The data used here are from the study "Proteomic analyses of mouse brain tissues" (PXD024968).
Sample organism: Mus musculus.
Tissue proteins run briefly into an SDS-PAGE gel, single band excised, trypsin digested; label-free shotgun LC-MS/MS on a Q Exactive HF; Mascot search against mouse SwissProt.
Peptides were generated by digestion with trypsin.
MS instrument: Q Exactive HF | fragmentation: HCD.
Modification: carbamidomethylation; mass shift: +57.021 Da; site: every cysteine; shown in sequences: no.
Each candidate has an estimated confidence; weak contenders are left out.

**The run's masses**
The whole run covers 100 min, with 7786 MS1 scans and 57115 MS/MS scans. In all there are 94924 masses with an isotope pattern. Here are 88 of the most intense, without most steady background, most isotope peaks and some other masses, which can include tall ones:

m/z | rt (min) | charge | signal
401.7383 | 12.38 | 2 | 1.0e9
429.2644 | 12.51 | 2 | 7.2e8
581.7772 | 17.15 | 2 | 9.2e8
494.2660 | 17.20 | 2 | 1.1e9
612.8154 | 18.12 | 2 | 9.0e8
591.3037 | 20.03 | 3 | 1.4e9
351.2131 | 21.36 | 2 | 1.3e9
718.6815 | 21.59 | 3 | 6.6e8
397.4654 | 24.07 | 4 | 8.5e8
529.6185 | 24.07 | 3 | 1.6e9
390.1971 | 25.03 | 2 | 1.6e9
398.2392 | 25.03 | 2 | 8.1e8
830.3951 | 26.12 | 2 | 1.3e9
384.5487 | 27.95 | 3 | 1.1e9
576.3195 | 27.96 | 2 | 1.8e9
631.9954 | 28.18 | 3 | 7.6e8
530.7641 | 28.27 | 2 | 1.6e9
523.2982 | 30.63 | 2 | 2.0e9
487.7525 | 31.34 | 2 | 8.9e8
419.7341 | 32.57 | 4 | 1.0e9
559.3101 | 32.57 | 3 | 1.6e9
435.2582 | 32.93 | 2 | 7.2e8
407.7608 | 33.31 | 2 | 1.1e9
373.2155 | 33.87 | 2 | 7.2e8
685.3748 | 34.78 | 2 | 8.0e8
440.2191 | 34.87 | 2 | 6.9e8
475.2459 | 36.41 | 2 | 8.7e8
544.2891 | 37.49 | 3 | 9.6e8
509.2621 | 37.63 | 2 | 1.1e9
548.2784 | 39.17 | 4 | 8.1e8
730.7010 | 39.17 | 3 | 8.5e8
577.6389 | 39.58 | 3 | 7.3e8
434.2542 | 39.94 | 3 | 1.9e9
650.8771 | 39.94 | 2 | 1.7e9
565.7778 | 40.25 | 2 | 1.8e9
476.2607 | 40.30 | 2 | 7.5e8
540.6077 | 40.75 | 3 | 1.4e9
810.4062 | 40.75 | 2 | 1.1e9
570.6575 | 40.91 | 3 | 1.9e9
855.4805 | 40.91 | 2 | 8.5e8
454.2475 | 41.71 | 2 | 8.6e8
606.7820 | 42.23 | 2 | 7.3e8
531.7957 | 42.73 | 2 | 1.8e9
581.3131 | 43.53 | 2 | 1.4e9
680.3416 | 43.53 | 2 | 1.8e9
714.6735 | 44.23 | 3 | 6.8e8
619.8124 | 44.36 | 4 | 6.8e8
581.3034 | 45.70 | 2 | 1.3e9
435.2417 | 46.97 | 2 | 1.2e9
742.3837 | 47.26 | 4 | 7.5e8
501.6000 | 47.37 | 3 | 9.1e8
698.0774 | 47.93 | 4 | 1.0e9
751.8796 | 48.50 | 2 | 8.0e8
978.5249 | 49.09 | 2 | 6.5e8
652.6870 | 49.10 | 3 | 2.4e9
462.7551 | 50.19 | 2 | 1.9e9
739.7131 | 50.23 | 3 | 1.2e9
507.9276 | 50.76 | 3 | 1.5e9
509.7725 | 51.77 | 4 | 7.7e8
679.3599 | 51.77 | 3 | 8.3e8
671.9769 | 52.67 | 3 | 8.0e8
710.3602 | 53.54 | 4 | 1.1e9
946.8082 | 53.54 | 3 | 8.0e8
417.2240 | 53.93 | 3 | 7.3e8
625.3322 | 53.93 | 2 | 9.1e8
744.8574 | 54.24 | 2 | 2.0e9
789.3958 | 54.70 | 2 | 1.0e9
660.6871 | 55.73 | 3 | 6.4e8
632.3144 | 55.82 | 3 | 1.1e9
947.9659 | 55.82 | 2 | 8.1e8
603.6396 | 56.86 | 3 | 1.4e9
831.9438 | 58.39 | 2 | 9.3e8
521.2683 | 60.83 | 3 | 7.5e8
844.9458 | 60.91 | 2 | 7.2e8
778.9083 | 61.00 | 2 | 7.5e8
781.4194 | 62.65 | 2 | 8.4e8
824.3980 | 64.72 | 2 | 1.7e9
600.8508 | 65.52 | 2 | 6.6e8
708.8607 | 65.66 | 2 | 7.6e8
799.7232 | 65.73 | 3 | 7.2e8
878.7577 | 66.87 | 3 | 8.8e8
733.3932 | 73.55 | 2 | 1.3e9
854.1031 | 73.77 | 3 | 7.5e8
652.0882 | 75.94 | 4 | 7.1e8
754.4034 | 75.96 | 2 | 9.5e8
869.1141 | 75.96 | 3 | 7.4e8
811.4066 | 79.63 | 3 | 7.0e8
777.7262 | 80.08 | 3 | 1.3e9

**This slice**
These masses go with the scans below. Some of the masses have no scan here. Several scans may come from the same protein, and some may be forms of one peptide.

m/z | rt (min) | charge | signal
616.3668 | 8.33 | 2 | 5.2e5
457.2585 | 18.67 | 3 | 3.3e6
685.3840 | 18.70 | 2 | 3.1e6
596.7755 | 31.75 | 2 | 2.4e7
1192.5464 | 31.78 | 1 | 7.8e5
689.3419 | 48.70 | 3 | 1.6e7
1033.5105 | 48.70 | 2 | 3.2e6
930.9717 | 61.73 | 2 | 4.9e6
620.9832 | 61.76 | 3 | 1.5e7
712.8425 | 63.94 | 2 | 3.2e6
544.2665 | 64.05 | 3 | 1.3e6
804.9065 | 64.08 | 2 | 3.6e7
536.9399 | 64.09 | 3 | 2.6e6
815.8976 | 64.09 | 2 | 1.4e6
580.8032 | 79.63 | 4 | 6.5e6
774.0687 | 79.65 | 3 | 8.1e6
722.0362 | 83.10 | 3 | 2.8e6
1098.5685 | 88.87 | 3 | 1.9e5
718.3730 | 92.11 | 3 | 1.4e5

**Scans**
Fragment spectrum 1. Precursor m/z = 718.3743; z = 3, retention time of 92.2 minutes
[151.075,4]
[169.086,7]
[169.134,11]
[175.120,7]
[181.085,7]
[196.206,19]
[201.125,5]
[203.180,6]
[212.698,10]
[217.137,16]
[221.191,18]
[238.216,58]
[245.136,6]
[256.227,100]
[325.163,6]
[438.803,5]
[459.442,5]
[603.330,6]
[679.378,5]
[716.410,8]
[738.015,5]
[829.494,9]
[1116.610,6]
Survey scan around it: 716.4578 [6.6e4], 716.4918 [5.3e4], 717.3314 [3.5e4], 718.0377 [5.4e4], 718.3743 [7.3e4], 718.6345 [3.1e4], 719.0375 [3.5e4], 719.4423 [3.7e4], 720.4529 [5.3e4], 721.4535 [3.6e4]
Assigned peaks: 175.120 y1 +R, 603.330 y4 +EWI, 716.410 y5 +L, 829.494 y6 +L, 1116.610 y9 +ASE, 245.136 b2 +LM, 217.137 a2
Likeliest peptide: LMEEYEKLASELLEWIR as its M+1 isotope, 90%
Protein: Alpha-actinin-3 (Actn3, O88990)

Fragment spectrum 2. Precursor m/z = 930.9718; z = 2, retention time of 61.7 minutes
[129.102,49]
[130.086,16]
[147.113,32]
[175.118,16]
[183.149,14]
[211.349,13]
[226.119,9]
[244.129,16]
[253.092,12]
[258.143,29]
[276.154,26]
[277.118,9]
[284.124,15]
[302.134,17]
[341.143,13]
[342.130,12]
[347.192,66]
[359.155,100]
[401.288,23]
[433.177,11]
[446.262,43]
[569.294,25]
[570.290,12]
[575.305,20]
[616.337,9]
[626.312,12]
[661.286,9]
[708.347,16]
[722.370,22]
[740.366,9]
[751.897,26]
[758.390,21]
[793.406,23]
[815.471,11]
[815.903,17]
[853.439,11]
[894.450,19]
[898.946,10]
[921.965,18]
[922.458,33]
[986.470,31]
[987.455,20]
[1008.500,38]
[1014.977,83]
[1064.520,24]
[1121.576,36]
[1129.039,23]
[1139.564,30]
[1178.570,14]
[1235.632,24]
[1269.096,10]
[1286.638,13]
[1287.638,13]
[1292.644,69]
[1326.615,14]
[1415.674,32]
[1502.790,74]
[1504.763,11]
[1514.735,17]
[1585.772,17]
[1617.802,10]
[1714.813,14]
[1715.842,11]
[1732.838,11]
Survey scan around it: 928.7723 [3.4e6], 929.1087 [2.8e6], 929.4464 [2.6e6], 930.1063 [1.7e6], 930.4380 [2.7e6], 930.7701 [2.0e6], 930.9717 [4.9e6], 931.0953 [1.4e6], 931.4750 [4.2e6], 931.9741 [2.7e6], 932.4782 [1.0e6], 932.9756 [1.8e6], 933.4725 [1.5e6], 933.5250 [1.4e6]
Assigned peaks: 147.113 y1 +K, 276.154 y2 +E, 347.192 y3 +A, 446.262 y4 +V, 575.305 y5 +E, 722.370 y6 +F, 793.406 y7 +A, 894.450 y8 +T, 1008.500 y9 +N, 1121.576 y10 +L, 1235.632 y11 +N, 1292.644 y12 +G, 1502.790 y14 +PI, 751.897 y14^2+, 1617.802 y15 +D, 1732.838 y16 +D, 244.129 b2 +KD, 359.155 b3 +D, 569.294 b5 +PI, 626.312 b6 +G, 740.366 b7 +N, 853.439 b8 +L, 1139.564 b11 +NTA, 570.290 b11^2+, 1286.638 b12 +F, 1415.674 b13 +E, 708.347 b13^2+, 1514.735 b14 +V, 1585.772 b15 +A, 1714.813 b16 +E, 129.102 y1-H2O, 130.086 y1-NH3, 258.143 y2-H2O, 226.119 b2-H2O, 341.143 b3-H2O, 342.130 b3-NH3, 921.965 parent-H2O^2+, 922.458 parent-NH3^2+, 277.118 int. FE, 1287.638 b12 13C
Likeliest peptide: KDDPIGNLNTAFEVAEK, 99%
Protein: Alpha-actinin-3 (Actn3, O88990)

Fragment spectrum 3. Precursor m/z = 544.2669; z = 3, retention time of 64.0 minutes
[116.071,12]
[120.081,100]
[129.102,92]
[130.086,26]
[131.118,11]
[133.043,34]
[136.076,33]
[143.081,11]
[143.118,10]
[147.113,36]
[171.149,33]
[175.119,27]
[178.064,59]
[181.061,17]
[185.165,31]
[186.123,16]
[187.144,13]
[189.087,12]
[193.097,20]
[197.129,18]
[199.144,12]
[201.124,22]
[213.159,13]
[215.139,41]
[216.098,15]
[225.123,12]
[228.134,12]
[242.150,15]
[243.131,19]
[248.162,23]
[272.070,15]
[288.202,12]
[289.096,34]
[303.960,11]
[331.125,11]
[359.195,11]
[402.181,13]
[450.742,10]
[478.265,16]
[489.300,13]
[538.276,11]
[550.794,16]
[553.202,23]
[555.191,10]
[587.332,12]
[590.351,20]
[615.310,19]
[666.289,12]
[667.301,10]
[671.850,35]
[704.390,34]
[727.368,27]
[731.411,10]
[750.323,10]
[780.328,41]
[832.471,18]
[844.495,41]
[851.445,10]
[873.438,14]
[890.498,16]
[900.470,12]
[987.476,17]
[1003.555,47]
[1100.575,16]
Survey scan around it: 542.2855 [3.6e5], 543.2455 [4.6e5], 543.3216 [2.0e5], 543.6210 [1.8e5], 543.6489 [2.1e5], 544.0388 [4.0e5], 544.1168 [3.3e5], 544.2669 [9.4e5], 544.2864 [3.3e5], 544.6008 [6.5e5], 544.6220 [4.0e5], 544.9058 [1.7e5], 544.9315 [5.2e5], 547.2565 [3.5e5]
Assigned peaks: 147.113 y1 +K, 248.162 y2 +T, 489.300 y4 +LQ, 590.351 y5 +T, 704.390 y6 +N, 851.445 y7 +F, 615.310 y10^2+ +E(na)IN, 671.850 y11^2+ +L, 289.096 b2 +CQ, 402.181 b3 +L, 553.202 b4 +E(na), 666.289 b5 +I, 780.328 b6 +N, 129.102 y1-H2O, 130.086 y1-NH3, 116.071 y2-NH3^2+, 359.195 y3-NH3, 727.368 y12-NH3^2+, 272.070 b2-NH3, 133.043 a1, 120.081 immonium F
Likeliest peptide: CQLEINFNTLQTK with a sodium ion in place of a proton (+21.982 Da); the site is not settled, 90%
Protein: Alpha-actinin-3 (Actn3, O88990) (or a close relative)

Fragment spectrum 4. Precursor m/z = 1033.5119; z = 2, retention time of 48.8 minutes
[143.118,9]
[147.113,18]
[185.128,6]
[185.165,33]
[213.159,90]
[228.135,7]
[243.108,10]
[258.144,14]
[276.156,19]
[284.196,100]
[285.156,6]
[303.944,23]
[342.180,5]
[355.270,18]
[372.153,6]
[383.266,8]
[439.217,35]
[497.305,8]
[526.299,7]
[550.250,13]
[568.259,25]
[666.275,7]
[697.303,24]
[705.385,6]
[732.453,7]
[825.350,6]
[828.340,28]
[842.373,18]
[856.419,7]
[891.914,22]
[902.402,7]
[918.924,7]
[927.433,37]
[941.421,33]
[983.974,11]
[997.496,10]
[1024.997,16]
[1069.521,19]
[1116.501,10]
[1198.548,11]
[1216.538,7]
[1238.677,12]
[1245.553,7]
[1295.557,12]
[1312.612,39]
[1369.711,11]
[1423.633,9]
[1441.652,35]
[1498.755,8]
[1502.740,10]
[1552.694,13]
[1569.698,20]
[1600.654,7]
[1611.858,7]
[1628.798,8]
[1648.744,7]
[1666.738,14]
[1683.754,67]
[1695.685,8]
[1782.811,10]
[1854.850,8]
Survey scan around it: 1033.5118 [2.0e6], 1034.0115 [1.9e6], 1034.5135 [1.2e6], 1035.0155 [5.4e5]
Assigned peaks: 147.113 y1 +K, 276.156 y2 +E, 439.217 y3 +Y, 568.259 y4 +E, 697.303 y5 +E, 828.340 y6 +M, 941.421 y7 +L, 1069.521 y8 +K, 1312.612 y10 +NE, 1441.652 y11 +E, 1569.698 y12 +Q, 1683.754 y13 +N, 842.373 y13^2+, 1782.811 y14 +V, 891.914 y14^2+, 927.433 y15^2+ +A, 983.974 y16^2+ +L, 213.159 b2 +VL, 284.196 b3 +A, 383.266 b4 +V, 497.305 b5 +N, 997.496 b9, 1238.677 b11 +KL, 1369.711 b12 +M, 1498.755 b13 +E, 258.144 y2-H2O, 550.250 y4-H2O, 1423.633 y11-H2O, 1552.694 y12-NH3, 1666.738 y13-NH3, 918.924 y15-NH3^2+, 185.165 a2, 355.270 a4, 1024.997 parent-NH3^2+, 185.128 int. LA, 243.108 int. NQ, 285.156 int. AVN, 372.153 int. NQE
Likeliest peptide: VLAVNQENEKLMEEYEK, 99%
Protein: Alpha-actinin-3 (Actn3, O88990)

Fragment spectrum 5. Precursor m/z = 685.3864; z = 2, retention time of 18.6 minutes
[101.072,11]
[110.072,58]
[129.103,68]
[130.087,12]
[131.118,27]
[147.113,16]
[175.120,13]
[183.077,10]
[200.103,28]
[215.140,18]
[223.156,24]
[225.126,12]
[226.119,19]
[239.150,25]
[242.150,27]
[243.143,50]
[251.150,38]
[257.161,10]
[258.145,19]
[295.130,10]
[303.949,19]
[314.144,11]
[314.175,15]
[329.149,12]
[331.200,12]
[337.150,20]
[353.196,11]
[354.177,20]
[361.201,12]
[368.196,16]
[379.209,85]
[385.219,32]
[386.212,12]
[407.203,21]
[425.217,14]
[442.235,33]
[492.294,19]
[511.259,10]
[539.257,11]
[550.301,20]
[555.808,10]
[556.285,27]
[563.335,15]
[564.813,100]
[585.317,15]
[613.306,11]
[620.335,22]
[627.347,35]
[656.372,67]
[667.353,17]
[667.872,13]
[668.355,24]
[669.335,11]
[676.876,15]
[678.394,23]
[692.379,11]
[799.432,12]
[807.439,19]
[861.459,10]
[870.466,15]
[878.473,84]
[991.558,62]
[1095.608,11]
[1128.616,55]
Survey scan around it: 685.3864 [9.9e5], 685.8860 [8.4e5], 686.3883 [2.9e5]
Assigned peaks: 147.113 y1 +K, 550.301 y4 +FQQ, 678.394 y5 +K, 807.439 y6 +E, 878.473 y7 +A, 991.558 y8 +L, 1128.616 y9 +H, 564.813 y9^2+, 242.150 b2 +LQ, 379.209 b3 +H, 492.294 b4 +L, 563.335 b5 +A, 692.379 b6 +E, 1095.608 b9 +KFQ, 129.103 y1-H2O, 130.087 y1-NH3, 257.161 y2-H2O, 258.145 y2-NH3, 385.219 y3-H2O, 861.459 y7-NH3, 555.808 y9-H2O^2+, 620.335 y10-NH3^2+, 225.126 b2-NH3, 361.201 b3-H2O, 676.876 parent-NH3^2+, 223.156 int. HL-CO, 251.150 int. HL, 314.175 int. LAE, 101.072 immonium Q, 110.072 immonium H
Likeliest peptide: LQHLAEKFQQK, 90%
Protein: Alpha-actinin-3 (Actn3, O88990)

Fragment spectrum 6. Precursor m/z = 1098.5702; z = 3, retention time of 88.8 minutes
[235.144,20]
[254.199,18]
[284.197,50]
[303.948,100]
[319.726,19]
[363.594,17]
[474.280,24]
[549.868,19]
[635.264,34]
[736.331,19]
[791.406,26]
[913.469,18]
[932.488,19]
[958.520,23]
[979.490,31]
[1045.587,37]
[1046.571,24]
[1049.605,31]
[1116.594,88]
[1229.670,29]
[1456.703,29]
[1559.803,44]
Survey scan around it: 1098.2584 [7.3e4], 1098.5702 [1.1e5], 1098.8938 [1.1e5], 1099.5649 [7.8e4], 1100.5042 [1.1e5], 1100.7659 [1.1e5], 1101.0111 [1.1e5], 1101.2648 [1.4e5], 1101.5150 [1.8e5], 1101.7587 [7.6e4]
Assigned peaks: 474.280 y3 +WIR, 958.520 y7, 1045.587 y8 +S, 1116.594 y9 +A, 1229.670 y10 +L, 284.197 b3 +VLA, 1559.803 b26^2+, 979.490 b9-H2O
Likeliest peptide: VLAVNQENEKLM(ox)EEYEKLASELLEWIR as its M+1 isotope, 80%
Protein: Alpha-actinin-3 (Actn3, O88990), if the peptide is right

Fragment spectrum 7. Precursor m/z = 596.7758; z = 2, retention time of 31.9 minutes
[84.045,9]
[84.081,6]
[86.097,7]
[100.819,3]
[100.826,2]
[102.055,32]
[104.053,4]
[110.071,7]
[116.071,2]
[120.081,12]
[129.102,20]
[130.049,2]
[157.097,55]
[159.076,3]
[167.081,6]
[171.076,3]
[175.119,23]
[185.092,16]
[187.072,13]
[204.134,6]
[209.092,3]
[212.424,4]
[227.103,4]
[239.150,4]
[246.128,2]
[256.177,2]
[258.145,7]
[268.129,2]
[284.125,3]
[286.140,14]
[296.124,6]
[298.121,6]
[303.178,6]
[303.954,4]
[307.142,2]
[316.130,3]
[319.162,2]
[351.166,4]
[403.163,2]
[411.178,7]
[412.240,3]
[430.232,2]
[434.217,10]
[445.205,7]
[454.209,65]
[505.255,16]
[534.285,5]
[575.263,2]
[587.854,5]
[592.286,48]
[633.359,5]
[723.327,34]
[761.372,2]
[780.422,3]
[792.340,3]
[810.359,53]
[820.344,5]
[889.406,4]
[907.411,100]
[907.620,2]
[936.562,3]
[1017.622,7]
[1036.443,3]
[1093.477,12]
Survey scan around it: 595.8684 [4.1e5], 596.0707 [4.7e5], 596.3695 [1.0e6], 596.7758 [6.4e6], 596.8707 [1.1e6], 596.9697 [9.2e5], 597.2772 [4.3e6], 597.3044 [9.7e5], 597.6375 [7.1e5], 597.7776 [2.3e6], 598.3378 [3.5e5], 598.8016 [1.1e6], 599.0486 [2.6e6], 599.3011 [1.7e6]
Assigned peaks: 175.119 y1 +R, 303.178 y2 +Q, 434.217 y3 +M, 505.255 y4 +A, 592.286 y5 +S, 723.327 y6 +M, 810.359 y7 +S, 907.411 y8 +P, 454.209 y8^2+, 1093.477 y10 +GE, 157.097 b2 +VG, 286.140 b3 +E, 575.263 y5-NH3, 889.406 y8-H2O, 445.205 y8-H2O^2+, 268.129 b3-H2O, 129.102 a2, 258.145 a3, 159.076 int. SA, 167.081 int. PS-H2O, 185.092 int. PS, 187.072 int. GE, 209.092 int. EP-H2O, 227.103 int. EP, 284.125 int. GEP, 298.121 int. PSM-H2O, 316.130 int. PSM, 403.163 int. PSMS, 84.045 immonium E-H2O, 102.055 immonium E, 104.053 immonium M
Likeliest peptide: VGEPSMSAMQR, 99%
Protein: Alpha-actinin-3 (Actn3, O88990)
Looks chimeric with: CLHPLASETFVSKDGK, charge 3, m/z 596.97; its peaks: 204.134 y2, 319.162 y3, 411.178 b3, 534.285 y5, 633.359 y6, 780.422 y7

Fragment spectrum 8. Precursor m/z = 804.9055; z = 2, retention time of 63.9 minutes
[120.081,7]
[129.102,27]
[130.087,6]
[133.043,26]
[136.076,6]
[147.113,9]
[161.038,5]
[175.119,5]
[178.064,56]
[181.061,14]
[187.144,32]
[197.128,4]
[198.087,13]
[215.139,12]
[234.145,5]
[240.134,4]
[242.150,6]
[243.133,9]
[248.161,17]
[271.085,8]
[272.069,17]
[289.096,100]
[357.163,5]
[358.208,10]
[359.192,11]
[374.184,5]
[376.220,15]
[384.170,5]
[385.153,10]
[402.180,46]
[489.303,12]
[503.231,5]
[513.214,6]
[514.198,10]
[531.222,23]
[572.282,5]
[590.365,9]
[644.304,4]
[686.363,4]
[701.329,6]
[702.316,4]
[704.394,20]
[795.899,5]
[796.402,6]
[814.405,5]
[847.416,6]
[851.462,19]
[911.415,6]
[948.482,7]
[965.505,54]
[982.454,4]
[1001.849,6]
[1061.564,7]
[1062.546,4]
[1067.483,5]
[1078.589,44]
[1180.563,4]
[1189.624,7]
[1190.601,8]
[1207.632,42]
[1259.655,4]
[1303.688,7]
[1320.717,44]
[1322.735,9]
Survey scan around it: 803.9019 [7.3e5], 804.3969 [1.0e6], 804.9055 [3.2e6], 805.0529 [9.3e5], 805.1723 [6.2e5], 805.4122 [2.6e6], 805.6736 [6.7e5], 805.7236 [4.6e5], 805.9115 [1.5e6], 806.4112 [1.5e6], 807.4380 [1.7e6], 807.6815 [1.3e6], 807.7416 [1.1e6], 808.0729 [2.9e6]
Compared with scan 3, this peptide measures about 21.98 Da lighter. Recurring here: scan 3's b2, b3, y1, y2, y4, y6 and y7. Shifted by that mass: that scan's b4 to 531.222, b5 to 644.304.
Assigned peaks: 147.113 y1 +K, 248.161 y2 +T, 376.220 y3 +Q, 489.303 y4 +L, 704.394 y6 +NT, 851.462 y7 +F, 965.505 y8 +N, 1078.589 y9 +I, 1207.632 y10 +E, 1320.717 y11 +L, 289.096 b2 +CQ, 402.180 b3 +L, 531.222 b4 +E, 644.304 b5 +I, 129.102 y1-H2O, 130.087 y1-NH3, 358.208 y3-H2O, 359.192 y3-NH3, 948.482 y8-NH3, 1061.564 y9-NH3, 1189.624 y10-H2O, 1190.601 y10-NH3, 1303.688 y11-NH3, 271.085 b2-H2O, 272.069 b2-NH3, 384.170 b3-H2O, 385.153 b3-NH3, 513.214 b4-H2O, 514.198 b4-NH3, 133.043 a1, 374.184 a3, 503.231 a4, 795.899 parent-H2O^2+, 187.144 int. TL-CO, 197.128 int. TL-H2O, 215.139 int. TL, 242.150 int. QL, 243.133 int. LE, 120.081 immonium F, 796.402 parent-H2O^2+ 13C
Likeliest peptide: CQLEINFNTLQTK, 99%
Protein: Alpha-actinin-3 (Actn3, O88990) (or a close relative)

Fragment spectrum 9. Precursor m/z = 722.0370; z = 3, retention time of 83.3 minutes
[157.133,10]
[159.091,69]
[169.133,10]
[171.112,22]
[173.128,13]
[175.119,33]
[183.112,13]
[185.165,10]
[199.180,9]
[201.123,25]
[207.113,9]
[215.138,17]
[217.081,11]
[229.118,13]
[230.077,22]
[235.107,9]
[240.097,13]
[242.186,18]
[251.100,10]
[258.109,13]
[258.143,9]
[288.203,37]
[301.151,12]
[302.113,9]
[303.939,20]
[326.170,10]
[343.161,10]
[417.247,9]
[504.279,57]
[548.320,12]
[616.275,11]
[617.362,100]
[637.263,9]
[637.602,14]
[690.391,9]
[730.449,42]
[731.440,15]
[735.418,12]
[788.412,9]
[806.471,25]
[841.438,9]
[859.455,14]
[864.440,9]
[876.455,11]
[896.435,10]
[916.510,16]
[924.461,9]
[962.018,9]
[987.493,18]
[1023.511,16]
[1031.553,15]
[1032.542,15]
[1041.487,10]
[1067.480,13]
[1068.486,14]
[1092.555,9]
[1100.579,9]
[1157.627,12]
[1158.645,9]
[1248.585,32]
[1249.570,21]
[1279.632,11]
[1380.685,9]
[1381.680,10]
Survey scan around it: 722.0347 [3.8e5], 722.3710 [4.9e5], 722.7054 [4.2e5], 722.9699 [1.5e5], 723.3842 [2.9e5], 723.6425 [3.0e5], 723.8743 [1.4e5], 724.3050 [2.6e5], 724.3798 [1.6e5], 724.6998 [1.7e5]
Assigned peaks: 175.119 y1 +R, 288.203 y2 +I, 417.247 y3 +E, 504.279 y4 +S, 617.362 y5 +L, 730.449 y6 +L, 916.510 y7 +W, 1031.553 y8 +D, 1380.685 y11 +GYE, 171.112 b2 +GL, 841.438 b8, 1248.585 b11 +YED, 924.461 y15-NH3^2+, 987.493 b9-NH3, 616.275 b11-NH3^2+, 173.128 int. LS-CO, 183.112 int. LS-H2O, 201.123 int. LS, 217.081 int. SE, 229.118 int. VE, 240.097 int. EQ-H2O, 258.109 int. EQ, 258.143 int. EK, 302.113 int. DW, 159.091 immonium W, 1381.680 y11 13C
Likeliest peptide: GLEQVEKGYEDWLLSEIR, 99%
Protein: Alpha-actinin-3 (Actn3, O88990)

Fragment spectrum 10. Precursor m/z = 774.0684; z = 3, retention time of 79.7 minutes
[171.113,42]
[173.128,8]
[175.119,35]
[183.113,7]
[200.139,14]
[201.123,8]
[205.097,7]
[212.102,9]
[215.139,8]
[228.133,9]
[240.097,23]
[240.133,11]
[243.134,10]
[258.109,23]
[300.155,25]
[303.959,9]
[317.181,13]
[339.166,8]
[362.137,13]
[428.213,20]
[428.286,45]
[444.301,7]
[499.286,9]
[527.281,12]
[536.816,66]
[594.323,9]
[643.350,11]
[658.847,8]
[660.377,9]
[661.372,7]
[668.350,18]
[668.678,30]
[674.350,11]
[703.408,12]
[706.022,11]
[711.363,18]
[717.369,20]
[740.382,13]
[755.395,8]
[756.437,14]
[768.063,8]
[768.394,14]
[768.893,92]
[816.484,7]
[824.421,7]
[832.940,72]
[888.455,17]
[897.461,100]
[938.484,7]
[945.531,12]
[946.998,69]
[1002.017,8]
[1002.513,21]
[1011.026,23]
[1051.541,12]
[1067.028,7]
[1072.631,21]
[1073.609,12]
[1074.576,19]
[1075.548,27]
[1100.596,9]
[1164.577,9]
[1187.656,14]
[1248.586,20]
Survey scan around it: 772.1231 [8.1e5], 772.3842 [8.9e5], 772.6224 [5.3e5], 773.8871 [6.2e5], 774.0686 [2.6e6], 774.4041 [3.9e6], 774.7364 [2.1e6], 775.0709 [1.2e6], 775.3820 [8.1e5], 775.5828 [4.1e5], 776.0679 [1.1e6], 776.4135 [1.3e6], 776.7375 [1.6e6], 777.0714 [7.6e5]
Relative to scan 9, the neutral mass is about 156.09 Da heavier. Recurring here: scan 9's b2 and y1. Shifted by that mass: that scan's y2 to 444.301 (y3 here), y4 to 660.377 (y5 here), y8 to 1187.656 (y9 here).
Assigned peaks: 175.119 y1 +R, 444.301 y3 +IR, 660.377 y5 +SE, 1072.631 y8 +WLL, 536.816 y8^2+, 1187.656 y9 +D, 594.323 y9^2+, 658.847 y10^2+ +E, 740.382 y11^2+ +Y, 768.893 y12^2+ +G, 832.940 y13^2+ +K, 897.461 y14^2+ +E, 946.998 y15^2+ +V, 1011.026 y16^2+ +Q, 674.350 y16^3+, 1075.548 y17^2+ +E, 717.369 y17^3+, 171.113 b2 +GL, 300.155 b3 +E, 428.213 b4 +Q, 527.281 b5 +V, 643.350 y5-NH3, 756.437 y6-NH3, 888.455 y14-H2O^2+, 938.484 y15-NH3^2+, 1002.017 y16-H2O^2+, 1002.513 y16-NH3^2+, 1067.028 y17-NH3^2+, 824.421 b8-NH3, 499.286 a5, 768.063 parent-H2O^3+, 768.394 parent-NH3^3+, 173.128 int. LS-CO, 183.113 int. LS-H2O, 200.139 int. QV-CO, 201.123 int. LS, 215.139 int. LE-CO, 228.133 int. QV, 240.097 int. EQ-H2O, 243.134 int. LE, 258.109 int. EQ
Likeliest peptide: GLEQVEKGYEDWLLSEIRR, 99%
Protein: Alpha-actinin-3 (Actn3, O88990)

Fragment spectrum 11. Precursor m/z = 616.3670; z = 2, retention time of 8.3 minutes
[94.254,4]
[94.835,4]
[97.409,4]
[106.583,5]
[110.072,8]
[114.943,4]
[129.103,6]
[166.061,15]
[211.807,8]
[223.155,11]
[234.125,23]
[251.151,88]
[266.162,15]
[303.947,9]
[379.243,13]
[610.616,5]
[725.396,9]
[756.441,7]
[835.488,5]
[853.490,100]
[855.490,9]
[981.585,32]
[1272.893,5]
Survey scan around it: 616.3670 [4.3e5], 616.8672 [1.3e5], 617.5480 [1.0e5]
Assigned peaks: 756.441 y6, 853.490 y7 +P, 981.585 y8 +K, 251.151 b2 +LH, 379.243 b3 +K, 129.103 y1-H2O, 223.155 a2, 266.162 int. HK, 110.072 immonium H
Likeliest peptide: LHKPPRVQEK, 90%
Protein: Alpha-actinin-3 (Actn3, O88990)

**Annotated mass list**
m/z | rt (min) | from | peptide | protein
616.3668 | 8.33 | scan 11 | LHKPPRVQEK | Actn3
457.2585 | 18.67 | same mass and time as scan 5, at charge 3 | LQHLAEKFQQK | Actn3
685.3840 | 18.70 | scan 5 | LQHLAEKFQQK | Actn3
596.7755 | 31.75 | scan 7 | VGEPSMSAMQR | Actn3
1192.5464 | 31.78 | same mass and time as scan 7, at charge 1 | VGEPSMSAMQR | Actn3
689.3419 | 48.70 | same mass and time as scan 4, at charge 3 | VLAVNQENEKLMEEYEK | Actn3
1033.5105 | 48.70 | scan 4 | VLAVNQENEKLMEEYEK | Actn3
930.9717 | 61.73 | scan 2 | KDDPIGNLNTAFEVAEK | Actn3
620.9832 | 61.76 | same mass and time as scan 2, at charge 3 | KDDPIGNLNTAFEVAEK | Actn3
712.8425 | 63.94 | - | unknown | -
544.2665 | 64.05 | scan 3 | CQLEINFNTLQTK plus a sodium ion in place of a proton (+21.982 Da), site not determined | Actn3 (or a close relative)
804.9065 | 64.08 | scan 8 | CQLEINFNTLQTK | Actn3 (or a close relative)
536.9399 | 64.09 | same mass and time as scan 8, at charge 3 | CQLEINFNTLQTK | Actn3 (or a close relative)
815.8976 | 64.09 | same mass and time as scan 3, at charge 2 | CQLEINFNTLQTK, carrying a sodium ion in place of a proton (+21.982 Da) at an undetermined site | Actn3 (or a close relative)
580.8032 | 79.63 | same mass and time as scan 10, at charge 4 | GLEQVEKGYEDWLLSEIRR | Actn3
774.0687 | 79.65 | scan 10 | GLEQVEKGYEDWLLSEIRR | Actn3
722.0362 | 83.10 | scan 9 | GLEQVEKGYEDWLLSEIR | Actn3
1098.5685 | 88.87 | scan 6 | VLAVNQENEKLM(ox)EEYEKLASELLEWIR as its M+1 isotope (uncertain) | Actn3, if the peptide is right
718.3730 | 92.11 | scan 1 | LMEEYEKLASELLEWIR as its M+1 isotope | Actn3

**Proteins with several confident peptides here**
- Scans 1, 2, 3, 4, 5, 7, 8, 9, 10 and 11: 9 peptides of Alpha-actinin-3 (Actn3, O88990). These scans cover residues 211-227, 278-304, 314-324, 335-357, 383-401 and 405-415 of its 900 residues. 1 of the peptides could also come from a close relative. Scan 6 may belong here too.